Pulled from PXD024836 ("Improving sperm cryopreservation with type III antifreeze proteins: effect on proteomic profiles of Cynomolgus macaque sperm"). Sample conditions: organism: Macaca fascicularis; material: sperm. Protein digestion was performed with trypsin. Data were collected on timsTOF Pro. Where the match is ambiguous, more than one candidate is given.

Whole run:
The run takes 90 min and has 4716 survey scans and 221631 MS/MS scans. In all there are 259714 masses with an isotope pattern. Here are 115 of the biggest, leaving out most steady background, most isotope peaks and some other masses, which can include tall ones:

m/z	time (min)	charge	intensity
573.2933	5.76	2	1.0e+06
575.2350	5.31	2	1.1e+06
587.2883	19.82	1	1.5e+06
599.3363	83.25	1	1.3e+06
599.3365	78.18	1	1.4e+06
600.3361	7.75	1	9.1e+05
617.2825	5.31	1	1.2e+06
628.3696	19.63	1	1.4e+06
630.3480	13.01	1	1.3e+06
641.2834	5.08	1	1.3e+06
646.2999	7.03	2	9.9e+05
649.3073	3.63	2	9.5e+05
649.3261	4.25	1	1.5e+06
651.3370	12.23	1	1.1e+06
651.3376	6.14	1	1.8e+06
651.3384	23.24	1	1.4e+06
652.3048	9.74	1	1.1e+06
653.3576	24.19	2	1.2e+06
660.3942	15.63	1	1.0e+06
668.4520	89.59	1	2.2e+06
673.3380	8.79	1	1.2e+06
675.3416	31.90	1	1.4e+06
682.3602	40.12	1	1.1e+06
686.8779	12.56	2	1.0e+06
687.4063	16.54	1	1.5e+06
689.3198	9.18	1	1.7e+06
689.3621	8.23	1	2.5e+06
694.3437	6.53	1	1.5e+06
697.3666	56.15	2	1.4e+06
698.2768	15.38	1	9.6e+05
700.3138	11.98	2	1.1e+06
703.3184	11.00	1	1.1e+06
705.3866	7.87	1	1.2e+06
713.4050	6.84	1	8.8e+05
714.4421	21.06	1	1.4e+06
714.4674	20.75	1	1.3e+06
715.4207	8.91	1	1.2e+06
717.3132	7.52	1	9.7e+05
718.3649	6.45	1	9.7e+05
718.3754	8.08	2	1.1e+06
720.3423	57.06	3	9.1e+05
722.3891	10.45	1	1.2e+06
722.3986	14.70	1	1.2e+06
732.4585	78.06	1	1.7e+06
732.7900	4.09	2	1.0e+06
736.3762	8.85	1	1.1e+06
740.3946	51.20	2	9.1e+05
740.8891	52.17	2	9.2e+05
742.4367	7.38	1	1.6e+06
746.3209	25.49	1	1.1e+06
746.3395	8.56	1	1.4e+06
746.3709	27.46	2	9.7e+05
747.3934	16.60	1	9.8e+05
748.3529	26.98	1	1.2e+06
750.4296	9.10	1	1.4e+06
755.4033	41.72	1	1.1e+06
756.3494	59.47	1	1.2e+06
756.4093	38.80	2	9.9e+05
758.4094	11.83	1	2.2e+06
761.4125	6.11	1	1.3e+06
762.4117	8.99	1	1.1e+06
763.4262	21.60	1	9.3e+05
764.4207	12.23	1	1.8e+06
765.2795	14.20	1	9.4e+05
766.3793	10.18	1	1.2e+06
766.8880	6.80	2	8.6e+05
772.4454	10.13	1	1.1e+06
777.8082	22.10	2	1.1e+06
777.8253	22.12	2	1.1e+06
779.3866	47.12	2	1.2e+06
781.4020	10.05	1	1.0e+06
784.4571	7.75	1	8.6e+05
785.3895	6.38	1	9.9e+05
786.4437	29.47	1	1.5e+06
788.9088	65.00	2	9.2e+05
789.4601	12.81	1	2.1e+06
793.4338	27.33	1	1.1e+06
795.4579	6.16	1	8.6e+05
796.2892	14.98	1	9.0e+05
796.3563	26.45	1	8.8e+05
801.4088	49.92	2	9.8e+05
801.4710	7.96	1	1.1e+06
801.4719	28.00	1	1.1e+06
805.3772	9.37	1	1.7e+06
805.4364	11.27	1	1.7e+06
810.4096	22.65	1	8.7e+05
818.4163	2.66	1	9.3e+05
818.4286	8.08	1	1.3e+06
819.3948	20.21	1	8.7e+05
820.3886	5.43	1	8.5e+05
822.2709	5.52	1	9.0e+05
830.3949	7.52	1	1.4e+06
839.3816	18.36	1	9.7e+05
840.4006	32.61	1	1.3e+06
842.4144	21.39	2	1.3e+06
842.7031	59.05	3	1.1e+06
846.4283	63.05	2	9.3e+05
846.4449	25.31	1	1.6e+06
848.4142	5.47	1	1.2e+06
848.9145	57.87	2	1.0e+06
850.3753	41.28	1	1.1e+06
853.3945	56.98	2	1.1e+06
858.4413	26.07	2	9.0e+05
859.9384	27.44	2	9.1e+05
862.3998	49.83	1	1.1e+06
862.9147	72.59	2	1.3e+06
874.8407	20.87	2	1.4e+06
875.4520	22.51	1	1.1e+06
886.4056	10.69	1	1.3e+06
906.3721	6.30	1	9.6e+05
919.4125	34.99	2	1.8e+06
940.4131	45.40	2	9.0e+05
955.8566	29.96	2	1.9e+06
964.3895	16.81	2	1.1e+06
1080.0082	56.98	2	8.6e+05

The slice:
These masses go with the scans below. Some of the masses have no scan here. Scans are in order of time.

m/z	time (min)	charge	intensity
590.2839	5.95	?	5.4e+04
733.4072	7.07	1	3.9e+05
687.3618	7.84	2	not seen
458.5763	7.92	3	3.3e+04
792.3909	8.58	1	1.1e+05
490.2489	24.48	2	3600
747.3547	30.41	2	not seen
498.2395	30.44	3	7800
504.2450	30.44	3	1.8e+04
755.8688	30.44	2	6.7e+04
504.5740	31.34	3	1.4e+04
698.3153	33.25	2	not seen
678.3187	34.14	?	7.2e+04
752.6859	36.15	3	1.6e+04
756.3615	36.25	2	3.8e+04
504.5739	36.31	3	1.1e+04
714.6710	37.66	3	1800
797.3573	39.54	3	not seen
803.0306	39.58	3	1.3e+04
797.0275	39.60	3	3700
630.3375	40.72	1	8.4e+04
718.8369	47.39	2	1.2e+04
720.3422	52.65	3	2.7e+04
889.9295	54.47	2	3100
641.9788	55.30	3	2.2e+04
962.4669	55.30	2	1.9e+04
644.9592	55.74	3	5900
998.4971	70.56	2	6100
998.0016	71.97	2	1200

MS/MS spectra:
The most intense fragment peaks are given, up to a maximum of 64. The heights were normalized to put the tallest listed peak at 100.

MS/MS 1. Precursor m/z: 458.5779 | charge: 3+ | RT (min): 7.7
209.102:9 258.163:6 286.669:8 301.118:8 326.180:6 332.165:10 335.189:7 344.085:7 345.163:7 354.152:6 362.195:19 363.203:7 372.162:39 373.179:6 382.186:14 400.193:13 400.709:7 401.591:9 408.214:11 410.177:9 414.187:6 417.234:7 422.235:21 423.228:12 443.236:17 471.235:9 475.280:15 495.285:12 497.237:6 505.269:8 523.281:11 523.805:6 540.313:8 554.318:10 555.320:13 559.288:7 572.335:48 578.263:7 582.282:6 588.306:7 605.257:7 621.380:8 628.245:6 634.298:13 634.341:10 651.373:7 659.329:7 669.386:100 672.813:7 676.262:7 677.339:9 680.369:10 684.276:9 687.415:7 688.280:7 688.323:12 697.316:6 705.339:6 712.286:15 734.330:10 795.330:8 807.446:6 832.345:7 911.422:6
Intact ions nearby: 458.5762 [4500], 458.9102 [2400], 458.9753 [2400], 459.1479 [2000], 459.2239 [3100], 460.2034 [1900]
Putative peptide: AHYVPHPPINTK (0.99)
Peak labels: y3 362.195; y4 475.280; y5 572.335; y5++ 286.669; y6 669.386; b2 209.102; b3 372.162; b4 471.235; b6 705.339; y5-H2O 554.318; y6-H2O 651.373; b3-H2O 354.152; a4 443.236; internal HYV 400.193; internal PPIN 422.235; internal PPINT 523.281

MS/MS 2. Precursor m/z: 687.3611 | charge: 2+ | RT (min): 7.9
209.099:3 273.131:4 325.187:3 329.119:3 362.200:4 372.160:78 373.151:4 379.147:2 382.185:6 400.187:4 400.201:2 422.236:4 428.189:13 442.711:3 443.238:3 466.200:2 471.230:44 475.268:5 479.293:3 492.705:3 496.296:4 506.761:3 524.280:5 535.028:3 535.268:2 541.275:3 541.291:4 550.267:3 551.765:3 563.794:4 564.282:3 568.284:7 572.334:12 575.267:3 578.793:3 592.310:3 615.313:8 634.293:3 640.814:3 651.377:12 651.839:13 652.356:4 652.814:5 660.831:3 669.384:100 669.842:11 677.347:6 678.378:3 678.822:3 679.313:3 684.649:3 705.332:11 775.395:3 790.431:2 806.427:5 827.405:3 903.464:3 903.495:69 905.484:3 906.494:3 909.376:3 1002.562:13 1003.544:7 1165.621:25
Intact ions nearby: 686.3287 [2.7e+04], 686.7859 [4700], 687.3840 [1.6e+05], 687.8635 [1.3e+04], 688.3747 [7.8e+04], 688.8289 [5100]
The same neutral mass as scan 1, at another charge and at about the same time. Shared peaks include that scan's b2, b3, b4, b6, y3, y5 and y6.
Putative peptide: AHYVPHPPINTK (0.99)
Peak labels: y3 362.200; y5 572.334; y6 669.384; y8 903.495; y9 1002.562; y10 1165.621; y11++ 651.839; b2 209.099; b3 372.160; b4 471.230; b5 568.284; b6 705.332; b9++ 506.761; b10++ 563.794; y6-H2O 651.377; y6-NH3 652.356; b5-H2O 550.267; a4 443.238; a6 677.347; internal PPIN 422.236

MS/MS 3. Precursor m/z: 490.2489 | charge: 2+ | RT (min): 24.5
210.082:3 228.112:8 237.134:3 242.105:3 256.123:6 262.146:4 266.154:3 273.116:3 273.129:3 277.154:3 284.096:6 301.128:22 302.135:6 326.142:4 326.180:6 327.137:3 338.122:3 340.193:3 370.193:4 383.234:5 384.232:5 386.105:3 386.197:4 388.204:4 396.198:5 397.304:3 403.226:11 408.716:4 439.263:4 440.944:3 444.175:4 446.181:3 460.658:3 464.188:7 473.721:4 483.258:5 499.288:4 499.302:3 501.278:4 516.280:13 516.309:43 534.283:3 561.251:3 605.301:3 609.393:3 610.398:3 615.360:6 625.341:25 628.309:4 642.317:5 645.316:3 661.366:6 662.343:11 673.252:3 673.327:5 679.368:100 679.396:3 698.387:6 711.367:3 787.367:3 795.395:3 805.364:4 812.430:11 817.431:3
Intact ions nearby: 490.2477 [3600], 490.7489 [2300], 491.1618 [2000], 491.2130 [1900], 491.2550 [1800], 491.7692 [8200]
Putative peptide: YHYLLDR (0.90)
Peak labels: y3 403.226; y4 516.309; y5 679.368; y5++ 340.193; y6++ 408.716; b2 301.128; b3 464.188; y2-NH3 273.116; y3-NH3 386.197; y4-NH3 499.288; y5-H2O 661.366; y5-NH3 662.343; b3-H2O 446.181; b6-H2O 787.367; a2 273.129; internal YL 277.154

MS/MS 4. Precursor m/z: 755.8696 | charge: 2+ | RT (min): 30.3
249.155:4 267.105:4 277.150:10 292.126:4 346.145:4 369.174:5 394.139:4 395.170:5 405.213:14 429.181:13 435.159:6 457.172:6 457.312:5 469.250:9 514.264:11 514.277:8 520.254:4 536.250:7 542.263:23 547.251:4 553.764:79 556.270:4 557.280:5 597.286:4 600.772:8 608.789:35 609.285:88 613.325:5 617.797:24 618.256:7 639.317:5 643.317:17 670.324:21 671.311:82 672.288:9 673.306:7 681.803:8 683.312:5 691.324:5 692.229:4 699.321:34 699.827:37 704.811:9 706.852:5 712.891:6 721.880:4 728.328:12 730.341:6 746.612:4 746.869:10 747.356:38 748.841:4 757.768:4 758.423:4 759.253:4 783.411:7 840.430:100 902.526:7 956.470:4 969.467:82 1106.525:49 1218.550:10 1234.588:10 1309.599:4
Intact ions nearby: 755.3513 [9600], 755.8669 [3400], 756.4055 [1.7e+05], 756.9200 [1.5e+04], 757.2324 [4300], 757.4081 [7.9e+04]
Putative peptide: IYQHEGINSFFR (0.99)
Peak labels: y3 469.250; y5 670.324; y6 783.411; y7 840.430; y8 969.467; y9 1106.525; y9++ 553.764; y10 1234.588; y10++ 617.797; y11++ 699.321; b2 277.150; b3 405.213; b4 542.263; b5 671.311; b6 728.328; y10-H2O++ 608.789; y10-NH3++ 609.285; a2 249.155; a5 643.317; precursor-H2O++ 746.869; precursor-NH3++ 747.356; internal HE 267.105; internal YQ 292.126; internal YQH 429.181; y11++ 13C 699.827

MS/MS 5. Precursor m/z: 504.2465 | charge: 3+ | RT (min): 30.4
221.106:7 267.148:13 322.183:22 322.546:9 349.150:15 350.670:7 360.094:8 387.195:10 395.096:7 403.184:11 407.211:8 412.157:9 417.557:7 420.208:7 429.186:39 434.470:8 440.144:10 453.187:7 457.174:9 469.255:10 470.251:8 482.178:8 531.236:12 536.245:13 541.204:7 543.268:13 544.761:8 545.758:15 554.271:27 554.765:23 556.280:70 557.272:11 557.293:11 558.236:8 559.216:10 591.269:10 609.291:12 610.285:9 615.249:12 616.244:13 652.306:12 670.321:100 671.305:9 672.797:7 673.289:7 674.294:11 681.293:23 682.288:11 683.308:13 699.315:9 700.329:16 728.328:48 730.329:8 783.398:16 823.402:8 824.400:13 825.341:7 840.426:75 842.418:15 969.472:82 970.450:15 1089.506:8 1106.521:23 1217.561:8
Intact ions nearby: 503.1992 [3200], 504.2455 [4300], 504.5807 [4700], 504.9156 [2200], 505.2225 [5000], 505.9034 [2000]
Same neutral mass as scan 4, in a different charge state and at about the same time. Shared peaks include scan 4's b5, b6, y3, y5, y6, y7, y8 and y9.
Putative peptide: IYQHEGINSFFR (0.99)
Peak labels: y2 322.183; y3 469.255; y4 556.280; y5 670.321; y6 783.398; y7 840.426; y8 969.472; y9 1106.521; b5 671.305; b6 728.328; y5-H2O 652.306; y9-NH3 1089.506; y9-H2O++ 544.761; y10-NH3 1217.561; b3-H2O 387.195; b7-H2O 823.402; a6 700.329

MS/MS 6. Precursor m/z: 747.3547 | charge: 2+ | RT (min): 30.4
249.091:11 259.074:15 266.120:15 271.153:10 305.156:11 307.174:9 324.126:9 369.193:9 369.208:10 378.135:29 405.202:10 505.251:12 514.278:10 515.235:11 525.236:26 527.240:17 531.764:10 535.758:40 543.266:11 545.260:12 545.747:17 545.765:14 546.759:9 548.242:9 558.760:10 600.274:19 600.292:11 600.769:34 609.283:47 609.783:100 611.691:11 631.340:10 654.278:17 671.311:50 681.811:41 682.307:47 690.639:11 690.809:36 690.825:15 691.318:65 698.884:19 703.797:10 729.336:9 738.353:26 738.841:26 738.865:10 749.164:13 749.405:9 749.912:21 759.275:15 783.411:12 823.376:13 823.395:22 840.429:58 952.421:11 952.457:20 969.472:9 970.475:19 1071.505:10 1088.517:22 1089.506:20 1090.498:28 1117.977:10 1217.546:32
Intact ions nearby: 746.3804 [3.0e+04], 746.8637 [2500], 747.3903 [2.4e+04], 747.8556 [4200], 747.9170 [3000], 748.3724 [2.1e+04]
Putative peptide: no confident match

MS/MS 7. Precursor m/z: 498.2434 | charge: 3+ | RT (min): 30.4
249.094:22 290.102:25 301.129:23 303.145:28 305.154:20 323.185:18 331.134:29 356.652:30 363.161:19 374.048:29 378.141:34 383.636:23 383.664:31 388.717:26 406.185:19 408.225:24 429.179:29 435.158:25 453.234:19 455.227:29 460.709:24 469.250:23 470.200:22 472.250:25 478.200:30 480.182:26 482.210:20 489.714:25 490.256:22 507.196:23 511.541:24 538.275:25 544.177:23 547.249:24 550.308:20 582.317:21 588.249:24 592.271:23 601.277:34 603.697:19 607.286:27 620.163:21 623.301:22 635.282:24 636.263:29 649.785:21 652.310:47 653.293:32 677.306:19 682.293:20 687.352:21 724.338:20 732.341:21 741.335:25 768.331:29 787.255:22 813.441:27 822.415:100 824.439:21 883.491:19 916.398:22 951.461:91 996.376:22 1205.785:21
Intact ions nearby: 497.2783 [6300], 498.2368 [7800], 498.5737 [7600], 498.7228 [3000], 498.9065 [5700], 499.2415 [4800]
Putative peptide: IYQHEGINS[Dehydrated]FFR (0.40)
Peak labels: y3 469.250; y4 538.275; y5 652.310; y7 822.415; y8 951.461; y2-NH3 305.154; y5-NH3 635.282; b5-H2O 653.293; internal NS[Dehydrated]F 331.134; internal NS[Dehydrated]FF 478.200

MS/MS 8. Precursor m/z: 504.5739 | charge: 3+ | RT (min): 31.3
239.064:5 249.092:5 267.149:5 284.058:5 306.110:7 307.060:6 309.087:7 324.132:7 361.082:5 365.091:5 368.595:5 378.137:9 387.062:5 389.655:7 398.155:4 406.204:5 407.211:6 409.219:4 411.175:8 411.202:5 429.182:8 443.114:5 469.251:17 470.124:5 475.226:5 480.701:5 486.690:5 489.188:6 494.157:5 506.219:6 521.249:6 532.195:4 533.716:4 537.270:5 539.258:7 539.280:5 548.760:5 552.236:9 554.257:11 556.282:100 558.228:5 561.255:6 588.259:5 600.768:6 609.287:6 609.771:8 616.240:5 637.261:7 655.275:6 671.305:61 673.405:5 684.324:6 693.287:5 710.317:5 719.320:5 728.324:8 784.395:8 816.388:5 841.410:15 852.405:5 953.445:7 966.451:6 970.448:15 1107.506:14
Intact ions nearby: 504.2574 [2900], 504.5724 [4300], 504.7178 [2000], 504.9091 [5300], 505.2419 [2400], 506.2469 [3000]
Relative to scan 4, this peptide measures about 0.98 Da heavier. The peaks in common include that scan's b5, b6 and y3. Shifted by that mass, divided by the ion's charge: that scan's y6 to 784.395, y8 to 970.448, y9 to 1107.506, y9++ to 554.257.
Putative peptide: IYQHEGIN[Deamidated]SFFR (0.99)
Peak labels: y3 469.251; y4 556.282; y6 784.395; y8 970.448; y9 1107.506; y9++ 554.257; b5 671.305; b6 728.324; b7 841.410; y4-NH3 539.258; y10-H2O++ 609.287; y10-NH3++ 609.771; b6-H2O 710.317; internal YQH 429.182

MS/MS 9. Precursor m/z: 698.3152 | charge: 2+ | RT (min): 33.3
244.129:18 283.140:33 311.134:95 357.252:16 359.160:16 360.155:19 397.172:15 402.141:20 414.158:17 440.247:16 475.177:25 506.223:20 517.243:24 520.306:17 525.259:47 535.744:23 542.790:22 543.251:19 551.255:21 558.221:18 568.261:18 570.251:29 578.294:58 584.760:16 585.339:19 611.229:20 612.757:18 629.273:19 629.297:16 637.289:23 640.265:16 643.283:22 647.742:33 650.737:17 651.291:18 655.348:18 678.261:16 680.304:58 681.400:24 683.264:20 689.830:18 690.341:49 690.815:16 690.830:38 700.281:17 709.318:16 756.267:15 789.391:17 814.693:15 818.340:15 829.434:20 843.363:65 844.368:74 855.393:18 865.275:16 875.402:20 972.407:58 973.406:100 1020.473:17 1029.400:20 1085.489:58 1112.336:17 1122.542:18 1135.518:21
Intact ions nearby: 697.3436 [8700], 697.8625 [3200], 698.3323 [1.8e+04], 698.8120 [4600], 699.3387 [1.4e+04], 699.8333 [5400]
Putative peptide: FYLEYYNNNR (0.99)
Peak labels: y4 517.243; y5 680.304; y6 843.363; y7 972.407; y8 1085.489; y8++ 543.251; b2 311.134; a2 283.140

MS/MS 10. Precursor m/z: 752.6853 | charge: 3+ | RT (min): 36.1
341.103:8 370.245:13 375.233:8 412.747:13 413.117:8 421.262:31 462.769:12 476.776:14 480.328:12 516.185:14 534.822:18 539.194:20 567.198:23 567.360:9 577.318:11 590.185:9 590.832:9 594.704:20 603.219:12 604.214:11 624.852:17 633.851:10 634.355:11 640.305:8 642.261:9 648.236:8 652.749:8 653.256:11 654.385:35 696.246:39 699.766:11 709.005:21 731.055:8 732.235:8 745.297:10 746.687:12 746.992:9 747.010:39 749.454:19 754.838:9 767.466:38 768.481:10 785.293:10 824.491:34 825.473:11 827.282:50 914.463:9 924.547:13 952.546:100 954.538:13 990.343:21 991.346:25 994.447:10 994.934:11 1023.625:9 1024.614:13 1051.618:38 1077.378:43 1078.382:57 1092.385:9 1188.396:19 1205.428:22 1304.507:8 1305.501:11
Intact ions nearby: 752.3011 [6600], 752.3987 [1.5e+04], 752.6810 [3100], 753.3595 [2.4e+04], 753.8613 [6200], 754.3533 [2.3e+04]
Putative peptide: IRPISSIGQVQSYMEHHC[Carbamidomethyl]N (0.99)
Peak labels: y4 567.198; y5 696.246; y6 827.282; y7 990.343; y8 1077.378; y8++ 539.194; y9 1205.428; y9++ 603.219; y10 1304.507; y10++ 652.749; y12++ 745.297; b4 480.328; b5 567.360; b6 654.385; b7 767.466; b8 824.491; b8++ 412.747; b9 952.546; b9++ 476.776; b10 1051.618; b12++ 633.851; y3-NH3 413.117; y9-NH3 1188.396; y9-NH3++ 594.704; b7-H2O 749.454; b7-H2O++ 375.233; b12-H2O++ 624.852; a9 924.547; a10 1023.625; precursor-H2O+++ 746.687; precursor-NH3+++ 747.010; b12++ 13C 634.355; y10++ 13C 653.256; y7 13C 991.346; y8 13C 1078.382; y10 13C 1305.501

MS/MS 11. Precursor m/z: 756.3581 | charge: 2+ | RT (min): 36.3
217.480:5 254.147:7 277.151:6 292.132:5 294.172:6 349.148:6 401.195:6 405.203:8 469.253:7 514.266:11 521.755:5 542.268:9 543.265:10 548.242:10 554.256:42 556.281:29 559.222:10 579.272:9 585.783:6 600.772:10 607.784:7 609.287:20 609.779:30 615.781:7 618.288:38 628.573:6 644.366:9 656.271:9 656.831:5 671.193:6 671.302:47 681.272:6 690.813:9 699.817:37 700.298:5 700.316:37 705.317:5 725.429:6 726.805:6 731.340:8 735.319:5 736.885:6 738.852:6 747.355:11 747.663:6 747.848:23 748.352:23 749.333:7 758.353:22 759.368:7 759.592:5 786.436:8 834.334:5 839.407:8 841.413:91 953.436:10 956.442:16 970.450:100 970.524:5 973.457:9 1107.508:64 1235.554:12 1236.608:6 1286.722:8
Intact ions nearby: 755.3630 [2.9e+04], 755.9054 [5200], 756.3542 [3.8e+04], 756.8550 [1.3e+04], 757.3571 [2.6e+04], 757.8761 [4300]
Same neutral mass as scan 8, at another charge, but 5 min later. Recurring here: that scan's b5, b7, y3, y4, y8, y9 and y9++.
Putative peptide: IYQHEGIN[Deamidated]SFFR (0.95)
Peak labels: y3 469.253; y4 556.281; y8 970.450; y9 1107.508; y9++ 554.256; y10 1235.554; y10++ 618.288; y11++ 699.817; b2 277.151; b3 405.203; b4 542.268; b5 671.302; b7 841.413; b8 956.442; y8-NH3 953.436; y10-H2O++ 609.287; y10-NH3++ 609.779; y11-H2O++ 690.813; precursor-H2O++ 747.355; precursor-NH3++ 747.848; y11++ 13C 700.316; precursor-NH3++ 13C 748.352

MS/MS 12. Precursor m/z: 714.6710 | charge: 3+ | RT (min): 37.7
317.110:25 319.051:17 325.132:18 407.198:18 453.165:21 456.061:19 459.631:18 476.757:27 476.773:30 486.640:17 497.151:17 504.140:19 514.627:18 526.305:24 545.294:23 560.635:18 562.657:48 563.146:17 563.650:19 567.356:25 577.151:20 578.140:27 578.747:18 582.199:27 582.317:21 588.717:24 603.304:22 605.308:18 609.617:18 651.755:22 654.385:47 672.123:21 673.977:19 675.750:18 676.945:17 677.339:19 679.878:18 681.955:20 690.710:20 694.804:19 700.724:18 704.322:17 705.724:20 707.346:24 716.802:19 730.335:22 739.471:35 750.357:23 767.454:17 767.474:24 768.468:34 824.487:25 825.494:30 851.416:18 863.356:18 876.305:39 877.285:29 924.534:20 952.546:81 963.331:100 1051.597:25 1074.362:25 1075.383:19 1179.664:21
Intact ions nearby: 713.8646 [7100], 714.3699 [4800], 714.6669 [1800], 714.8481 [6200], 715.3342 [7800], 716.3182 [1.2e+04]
Compared with scan 10, the neutral mass is about 114.04 Da lighter. Recurring here: scan 10's b5, b6, b7, b8, b9, b9++ and b10. Shifted by that mass: scan 10's y4 to 453.165 (y3 here), y5 to 582.199 (y4 here), y7 to 876.305 (y6 here), y8 to 963.331 (y7 here).
Putative peptide: IRPISSIGQVQSYMEHHC[Carbamidomethyl] (0.99)
Peak labels: y3 453.165; y4 582.199; y6 876.305; y7 963.331; b5 567.356; b6 654.385; b7 767.474; b8 824.487; b9 952.546; b9++ 476.773; b10 1051.597; b10++ 526.305; b11 1179.664; y8-NH3 1074.362; a7 739.471

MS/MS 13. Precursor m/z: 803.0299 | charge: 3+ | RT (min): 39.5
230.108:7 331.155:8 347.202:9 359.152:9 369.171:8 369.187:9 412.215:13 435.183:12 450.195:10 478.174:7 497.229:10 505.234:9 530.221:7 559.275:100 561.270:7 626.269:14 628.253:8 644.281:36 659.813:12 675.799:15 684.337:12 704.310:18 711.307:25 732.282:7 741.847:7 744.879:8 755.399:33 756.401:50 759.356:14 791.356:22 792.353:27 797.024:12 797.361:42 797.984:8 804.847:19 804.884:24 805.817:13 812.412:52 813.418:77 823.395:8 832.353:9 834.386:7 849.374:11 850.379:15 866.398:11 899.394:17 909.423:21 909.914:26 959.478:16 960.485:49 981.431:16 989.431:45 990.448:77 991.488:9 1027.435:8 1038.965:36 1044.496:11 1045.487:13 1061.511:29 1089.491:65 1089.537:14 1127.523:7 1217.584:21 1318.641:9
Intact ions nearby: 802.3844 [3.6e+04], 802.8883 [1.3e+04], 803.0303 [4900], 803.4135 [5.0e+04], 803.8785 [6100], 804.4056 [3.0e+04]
Putative peptide: TQTVC[Carbamidomethyl]SFTDGALVQHQEWDGK (0.90)
Peak labels: y4 505.234; y7 899.394; y7++ 450.195; y8 1027.435; y12++ 684.337; y13++ 741.847; y16++ 909.423; y17++ 989.431; y18++ 1038.965; y19++ 1089.491; b2 230.108; b3 331.155; b15++ 823.395; b4-H2O 412.215; precursor-H2O+++ 797.024; precursor-NH3+++ 797.361

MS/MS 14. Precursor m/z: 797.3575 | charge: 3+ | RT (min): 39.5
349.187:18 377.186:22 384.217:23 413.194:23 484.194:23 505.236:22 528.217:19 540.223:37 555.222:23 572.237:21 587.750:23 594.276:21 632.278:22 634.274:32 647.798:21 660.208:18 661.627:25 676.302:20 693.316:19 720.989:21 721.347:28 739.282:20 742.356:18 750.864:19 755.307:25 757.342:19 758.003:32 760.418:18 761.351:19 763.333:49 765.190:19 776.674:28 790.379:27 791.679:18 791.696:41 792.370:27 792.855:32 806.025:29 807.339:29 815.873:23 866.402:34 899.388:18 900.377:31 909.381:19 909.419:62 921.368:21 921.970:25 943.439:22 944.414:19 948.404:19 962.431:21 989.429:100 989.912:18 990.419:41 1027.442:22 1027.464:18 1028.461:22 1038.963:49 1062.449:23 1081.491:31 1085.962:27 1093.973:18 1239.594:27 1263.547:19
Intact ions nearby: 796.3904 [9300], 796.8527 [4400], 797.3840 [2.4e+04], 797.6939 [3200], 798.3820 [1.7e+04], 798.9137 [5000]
Relative to scan 13, this peptide measures about 17.02 Da lighter. Shared peaks include scan 13's y4, y7, y16++, y17++ and y18++.
Putative peptide: TQ[Ammonia-loss]TVC[Carbamidomethyl]SFTDGALVQHQEWDGK (0.70)
Peak labels: y4 505.236; y5 634.274; y7 899.388; y8 1027.464; y10 1239.594; y14++ 792.370; y16++ 909.419; y17++ 989.429; y18++ 1038.963; b4 413.194; b7 807.339; b17++ 943.439; b19++ 1093.973; b5-H2O 555.222; precursor-NH3+++ 791.679; y8 13C 1028.461

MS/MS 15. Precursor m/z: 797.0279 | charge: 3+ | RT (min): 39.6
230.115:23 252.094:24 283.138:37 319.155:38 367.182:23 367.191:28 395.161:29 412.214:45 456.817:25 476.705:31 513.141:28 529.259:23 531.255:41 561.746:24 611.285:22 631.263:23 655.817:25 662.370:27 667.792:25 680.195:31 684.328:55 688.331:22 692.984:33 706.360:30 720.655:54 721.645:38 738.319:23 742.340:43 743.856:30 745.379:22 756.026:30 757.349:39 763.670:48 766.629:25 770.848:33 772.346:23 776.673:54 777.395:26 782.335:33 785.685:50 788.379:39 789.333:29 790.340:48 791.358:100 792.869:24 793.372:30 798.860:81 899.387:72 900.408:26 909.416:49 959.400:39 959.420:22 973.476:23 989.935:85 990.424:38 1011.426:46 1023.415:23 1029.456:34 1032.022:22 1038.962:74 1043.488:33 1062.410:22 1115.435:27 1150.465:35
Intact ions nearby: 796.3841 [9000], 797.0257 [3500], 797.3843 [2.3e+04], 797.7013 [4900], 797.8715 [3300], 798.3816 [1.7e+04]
Putative peptide: TQT[Dehydrated]VC[Carbamidomethyl]SFTDGALVQHQEWDGK (0.20); T[Dehydrated]QTVC[Carbamidomethyl]SFTDGALVQHQEWDGK (0.05)
Positional isomers that this scan does not fully resolve.
Peak labels (best match): y3 319.155; y7 899.387; y11++ 655.817; y12++ 684.328; y16++ 909.416; y18++ 1038.962; y19+++ 720.655; b4 412.214; b11 1150.465; y16-H2O++ 900.408; b10-NH3 1062.410; internal HQE 395.161

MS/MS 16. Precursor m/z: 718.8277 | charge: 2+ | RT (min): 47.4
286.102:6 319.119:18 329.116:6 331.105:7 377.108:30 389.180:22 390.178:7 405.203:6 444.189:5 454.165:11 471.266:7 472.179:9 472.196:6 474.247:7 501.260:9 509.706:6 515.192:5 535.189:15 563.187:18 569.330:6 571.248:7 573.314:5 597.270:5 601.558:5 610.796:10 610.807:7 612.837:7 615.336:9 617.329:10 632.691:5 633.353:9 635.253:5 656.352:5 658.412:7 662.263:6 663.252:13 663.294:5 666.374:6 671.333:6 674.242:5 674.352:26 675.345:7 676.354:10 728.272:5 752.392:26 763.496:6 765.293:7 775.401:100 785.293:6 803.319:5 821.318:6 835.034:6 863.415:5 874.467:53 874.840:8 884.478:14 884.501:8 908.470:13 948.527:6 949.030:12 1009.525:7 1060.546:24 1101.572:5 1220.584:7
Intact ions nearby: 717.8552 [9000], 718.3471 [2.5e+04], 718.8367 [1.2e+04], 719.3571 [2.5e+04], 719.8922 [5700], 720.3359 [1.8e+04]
Putative peptide: TDC[Carbamidomethyl]WVTGWGNIK (0.99)
Peak labels: y5 617.329; y6 674.352; y7 775.401; y8 874.467; y9 1060.546; y10 1220.584; y10++ 610.796; b3 377.108; b4 563.187; b5 662.263; a4 535.189

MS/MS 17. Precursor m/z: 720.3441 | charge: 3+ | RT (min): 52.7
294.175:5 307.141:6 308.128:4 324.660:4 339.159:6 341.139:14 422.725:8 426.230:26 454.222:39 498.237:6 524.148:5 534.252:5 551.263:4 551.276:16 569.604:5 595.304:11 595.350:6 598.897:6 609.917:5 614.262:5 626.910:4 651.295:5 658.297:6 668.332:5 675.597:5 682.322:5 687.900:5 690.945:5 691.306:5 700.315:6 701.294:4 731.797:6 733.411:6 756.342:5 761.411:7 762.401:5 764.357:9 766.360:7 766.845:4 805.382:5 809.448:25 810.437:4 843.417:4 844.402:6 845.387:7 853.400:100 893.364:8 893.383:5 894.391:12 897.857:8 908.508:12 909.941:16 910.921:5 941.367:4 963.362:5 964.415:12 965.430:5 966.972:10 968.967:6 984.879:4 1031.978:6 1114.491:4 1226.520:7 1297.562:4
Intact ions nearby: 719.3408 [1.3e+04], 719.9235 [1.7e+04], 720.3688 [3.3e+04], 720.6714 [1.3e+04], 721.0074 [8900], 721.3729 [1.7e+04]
Putative peptide: PENLPPLTADFAEDKDVC[Carbamidomethyl]K (0.99)
Peak labels: y2 307.141; y6 764.357; y7 893.383; y10 1226.520; y11 1297.562; y13++ 756.342; y15++ 853.400; y16++ 909.941; y17++ 966.972; b3 341.139; b4 454.222; b5 551.276; b7 761.411; y15-H2O++ 844.402; b5-NH3 534.252; a4 426.230; a7 733.411; internal PPLTAD 595.304

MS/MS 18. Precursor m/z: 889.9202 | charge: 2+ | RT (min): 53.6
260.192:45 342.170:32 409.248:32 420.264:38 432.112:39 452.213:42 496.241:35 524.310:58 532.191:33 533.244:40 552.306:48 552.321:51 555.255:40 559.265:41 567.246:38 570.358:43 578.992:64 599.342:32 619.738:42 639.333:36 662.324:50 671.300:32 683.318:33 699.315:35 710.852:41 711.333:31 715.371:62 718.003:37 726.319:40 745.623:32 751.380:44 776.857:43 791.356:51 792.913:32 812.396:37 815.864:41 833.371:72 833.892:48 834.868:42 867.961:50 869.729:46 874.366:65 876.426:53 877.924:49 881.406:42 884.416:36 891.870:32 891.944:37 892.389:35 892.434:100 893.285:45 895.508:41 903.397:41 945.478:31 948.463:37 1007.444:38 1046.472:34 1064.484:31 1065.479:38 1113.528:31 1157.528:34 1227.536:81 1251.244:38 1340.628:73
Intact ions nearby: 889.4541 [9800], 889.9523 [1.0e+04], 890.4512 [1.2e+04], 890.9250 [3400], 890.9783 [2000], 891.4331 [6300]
Putative peptide: PVNQLYGSDSLETAER (0.70)
Peak labels: y9 1007.444; y10 1064.484; y11 1227.536; y12 1340.628; b5 552.321; b6 715.371; y8-NH3 903.397; y8-NH3++ 452.213; y10-H2O 1046.472; y13-NH3++ 726.319; b11-NH3 1157.528; precursor-NH3++ 881.406; y10 13C 1065.479

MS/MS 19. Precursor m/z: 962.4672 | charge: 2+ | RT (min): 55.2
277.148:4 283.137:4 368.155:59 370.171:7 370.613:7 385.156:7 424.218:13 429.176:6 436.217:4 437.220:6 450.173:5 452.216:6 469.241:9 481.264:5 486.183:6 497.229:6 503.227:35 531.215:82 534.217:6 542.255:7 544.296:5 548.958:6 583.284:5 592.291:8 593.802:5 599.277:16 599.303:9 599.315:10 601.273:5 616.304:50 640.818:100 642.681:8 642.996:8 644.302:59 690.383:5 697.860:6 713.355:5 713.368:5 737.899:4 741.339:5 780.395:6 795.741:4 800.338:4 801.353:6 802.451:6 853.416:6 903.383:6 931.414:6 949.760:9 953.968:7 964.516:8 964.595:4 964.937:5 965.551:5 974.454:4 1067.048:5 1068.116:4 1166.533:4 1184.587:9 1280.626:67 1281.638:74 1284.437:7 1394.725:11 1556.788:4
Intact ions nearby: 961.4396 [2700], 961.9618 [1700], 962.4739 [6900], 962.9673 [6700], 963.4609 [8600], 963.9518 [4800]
Putative peptide: GYFYIPPLATHTIC[Carbamidomethyl]DR (0.90)
Peak labels: y3 450.173; y6 801.353; y10++ 592.291; y11 1280.626; y11++ 640.818; y13 1556.788; b3 368.155; b4 531.215; b5 644.302; b6 741.339; b13++ 737.899; y10-NH3 1166.533; y10-H2O++ 583.284; a4 503.227; a5 616.304; a6 713.355; precursor-NH3++ 953.968; internal FYI 424.218; y11 13C 1281.638

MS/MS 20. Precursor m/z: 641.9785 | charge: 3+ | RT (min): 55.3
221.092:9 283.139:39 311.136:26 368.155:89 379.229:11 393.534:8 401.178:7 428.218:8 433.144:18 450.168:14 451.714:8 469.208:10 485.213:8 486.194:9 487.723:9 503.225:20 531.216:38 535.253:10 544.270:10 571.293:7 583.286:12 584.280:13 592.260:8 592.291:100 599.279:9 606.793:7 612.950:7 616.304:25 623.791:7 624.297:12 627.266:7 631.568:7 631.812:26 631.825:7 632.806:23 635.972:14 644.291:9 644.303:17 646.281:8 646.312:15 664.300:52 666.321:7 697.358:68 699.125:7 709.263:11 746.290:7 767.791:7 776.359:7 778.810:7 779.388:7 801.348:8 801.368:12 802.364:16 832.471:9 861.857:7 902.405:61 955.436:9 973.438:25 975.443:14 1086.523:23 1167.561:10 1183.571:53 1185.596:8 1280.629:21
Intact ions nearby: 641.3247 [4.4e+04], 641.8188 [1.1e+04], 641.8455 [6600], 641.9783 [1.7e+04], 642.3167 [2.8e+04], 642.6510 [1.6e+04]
Same neutral mass as scan 19, in a different charge state and at about the same time. The peaks in common include that scan's b3, b4, b5, y3, y6, y10++ and y11.
Putative peptide: GYFYIPPLATHTIC[Carbamidomethyl]DR (0.99)
Peak labels: y3 450.168; y5 664.300; y6 801.368; y6++ 401.178; y7 902.405; y8 973.438; y9 1086.523; y10 1183.571; y10++ 592.291; y11 1280.629; y12++ 697.358; b2 221.092; b3 368.155; b4 531.216; b5 644.303; y3-NH3 433.144; y5-H2O 646.281; y8-H2O 955.436; y9-NH3++ 535.253; y10-H2O++ 583.286; y11-H2O++ 631.812; a4 503.225; a5 616.304; precursor-H2O+++ 635.972; internal YF-CO 283.139; internal YF 311.136; internal PPLA 379.229

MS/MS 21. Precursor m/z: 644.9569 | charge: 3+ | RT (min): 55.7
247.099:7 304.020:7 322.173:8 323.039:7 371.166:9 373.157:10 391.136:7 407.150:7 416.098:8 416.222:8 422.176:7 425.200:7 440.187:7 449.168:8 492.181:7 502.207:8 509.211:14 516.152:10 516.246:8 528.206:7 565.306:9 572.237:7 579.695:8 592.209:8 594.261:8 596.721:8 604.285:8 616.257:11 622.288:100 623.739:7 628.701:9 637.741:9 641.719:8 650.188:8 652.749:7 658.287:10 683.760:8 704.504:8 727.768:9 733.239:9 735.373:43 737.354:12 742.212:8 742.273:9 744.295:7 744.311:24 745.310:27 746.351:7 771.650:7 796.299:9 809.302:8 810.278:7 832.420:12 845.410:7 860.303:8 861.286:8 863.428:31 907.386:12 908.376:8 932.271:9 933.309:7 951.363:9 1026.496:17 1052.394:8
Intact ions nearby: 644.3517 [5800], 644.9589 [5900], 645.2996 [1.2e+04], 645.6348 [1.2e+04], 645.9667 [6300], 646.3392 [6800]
Putative peptide: PLC[Carbamidomethyl]MNQYYQILSSC[Carbamidomethyl]R (0.99)
Peak labels: y3 422.176; y4 509.211; y5 622.288; y6 735.373; y7 863.428; y8 1026.496; b3 371.166; b4 502.207; b5 616.257; b6 744.311; b7 907.386; y4-NH3 492.181; y5-H2O 604.285; y7-H2O 845.410

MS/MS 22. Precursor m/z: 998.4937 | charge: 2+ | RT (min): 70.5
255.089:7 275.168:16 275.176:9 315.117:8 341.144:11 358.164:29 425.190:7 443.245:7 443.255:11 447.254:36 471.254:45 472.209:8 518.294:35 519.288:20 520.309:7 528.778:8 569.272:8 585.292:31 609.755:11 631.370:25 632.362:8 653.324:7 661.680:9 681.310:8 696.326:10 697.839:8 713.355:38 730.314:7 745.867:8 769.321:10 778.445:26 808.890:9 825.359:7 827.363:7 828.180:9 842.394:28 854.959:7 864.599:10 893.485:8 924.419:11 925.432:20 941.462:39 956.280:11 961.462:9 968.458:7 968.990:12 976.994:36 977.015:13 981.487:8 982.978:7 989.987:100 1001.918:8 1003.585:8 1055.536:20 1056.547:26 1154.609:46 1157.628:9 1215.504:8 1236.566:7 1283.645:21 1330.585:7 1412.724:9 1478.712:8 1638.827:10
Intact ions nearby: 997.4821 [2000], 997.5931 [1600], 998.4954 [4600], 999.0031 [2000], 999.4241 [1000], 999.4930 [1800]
Putative peptide: LQ[Deamidated]DINQEVYNFLATAGAK (0.95)
Peak labels: y3 275.168; y5 447.254; y6 518.294; y7 631.370; y8 778.445; y10 1055.536; y11 1154.609; y12 1283.645; y15 1638.827; b3 358.164; b4 471.254; b5 585.292; b6 713.355; b7 842.394; b8 941.462; b12 1478.712; y13-NH3++ 697.839; b6-NH3 696.326; b7-NH3 825.359; b8-NH3 924.419; precursor-NH3++ 989.987; y10 13C 1056.547

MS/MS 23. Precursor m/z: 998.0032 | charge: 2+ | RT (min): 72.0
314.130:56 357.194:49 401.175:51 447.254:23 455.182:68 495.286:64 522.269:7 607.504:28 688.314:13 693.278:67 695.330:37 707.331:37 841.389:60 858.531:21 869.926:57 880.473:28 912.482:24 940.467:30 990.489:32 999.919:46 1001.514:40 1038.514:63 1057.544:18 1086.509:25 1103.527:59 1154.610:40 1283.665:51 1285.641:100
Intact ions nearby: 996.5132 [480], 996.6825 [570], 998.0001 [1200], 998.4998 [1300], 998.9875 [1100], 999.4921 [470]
Compared with scan 22, the neutral mass is about 0.98 Da lighter. The peaks in common include that scan's y5, y11 and y12. Moved by the same mass: that scan's b8 to 940.467.
Putative peptide: LQDINQEVYNFLATAGAK (0.90)
Peak labels: y5 447.254; y11 1154.610; y12 1283.665; b8 940.467; b9 1103.527; y10-NH3 1038.514; b6-NH3 695.330; b9-NH3 1086.509

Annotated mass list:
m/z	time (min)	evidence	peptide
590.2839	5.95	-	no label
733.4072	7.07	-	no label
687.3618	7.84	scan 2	AHYVPHPPINTK
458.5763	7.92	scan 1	AHYVPHPPINTK
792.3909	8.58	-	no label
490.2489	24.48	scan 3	YHYLLDR
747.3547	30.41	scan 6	no label
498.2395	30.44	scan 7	IYQHEGINS[Dehydrated]FFR (only a guess)
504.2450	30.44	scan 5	IYQHEGINSFFR
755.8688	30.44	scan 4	IYQHEGINSFFR
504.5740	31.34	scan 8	IYQHEGIN[Deamidated]SFFR
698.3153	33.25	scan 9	FYLEYYNNNR
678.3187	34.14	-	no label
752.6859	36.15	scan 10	IRPISSIGQVQSYMEHHC[Carbamidomethyl]N
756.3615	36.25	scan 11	IYQHEGIN[Deamidated]SFFR
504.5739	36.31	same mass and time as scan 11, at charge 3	IYQHEGIN[Deamidated]SFFR
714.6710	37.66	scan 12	IRPISSIGQVQSYMEHHC[Carbamidomethyl]
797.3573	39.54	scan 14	TQ[Ammonia-loss]TVC[Carbamidomethyl]SFTDGALVQHQEWDGK (uncertain)
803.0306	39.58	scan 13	TQTVC[Carbamidomethyl]SFTDGALVQHQEWDGK
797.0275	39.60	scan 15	TQT[Dehydrated]VC[Carbamidomethyl]SFTDGALVQHQEWDGK (only a guess)
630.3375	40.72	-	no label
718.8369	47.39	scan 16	TDC[Carbamidomethyl]WVTGWGNIK
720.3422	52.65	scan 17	PENLPPLTADFAEDKDVC[Carbamidomethyl]K
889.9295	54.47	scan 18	PVNQLYGSDSLETAER (uncertain)
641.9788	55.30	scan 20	GYFYIPPLATHTIC[Carbamidomethyl]DR
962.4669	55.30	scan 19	GYFYIPPLATHTIC[Carbamidomethyl]DR
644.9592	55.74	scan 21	PLC[Carbamidomethyl]MNQYYQILSSC[Carbamidomethyl]R
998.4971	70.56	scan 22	LQ[Deamidated]DINQEVYNFLATAGAK
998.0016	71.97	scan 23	LQDINQEVYNFLATAGAK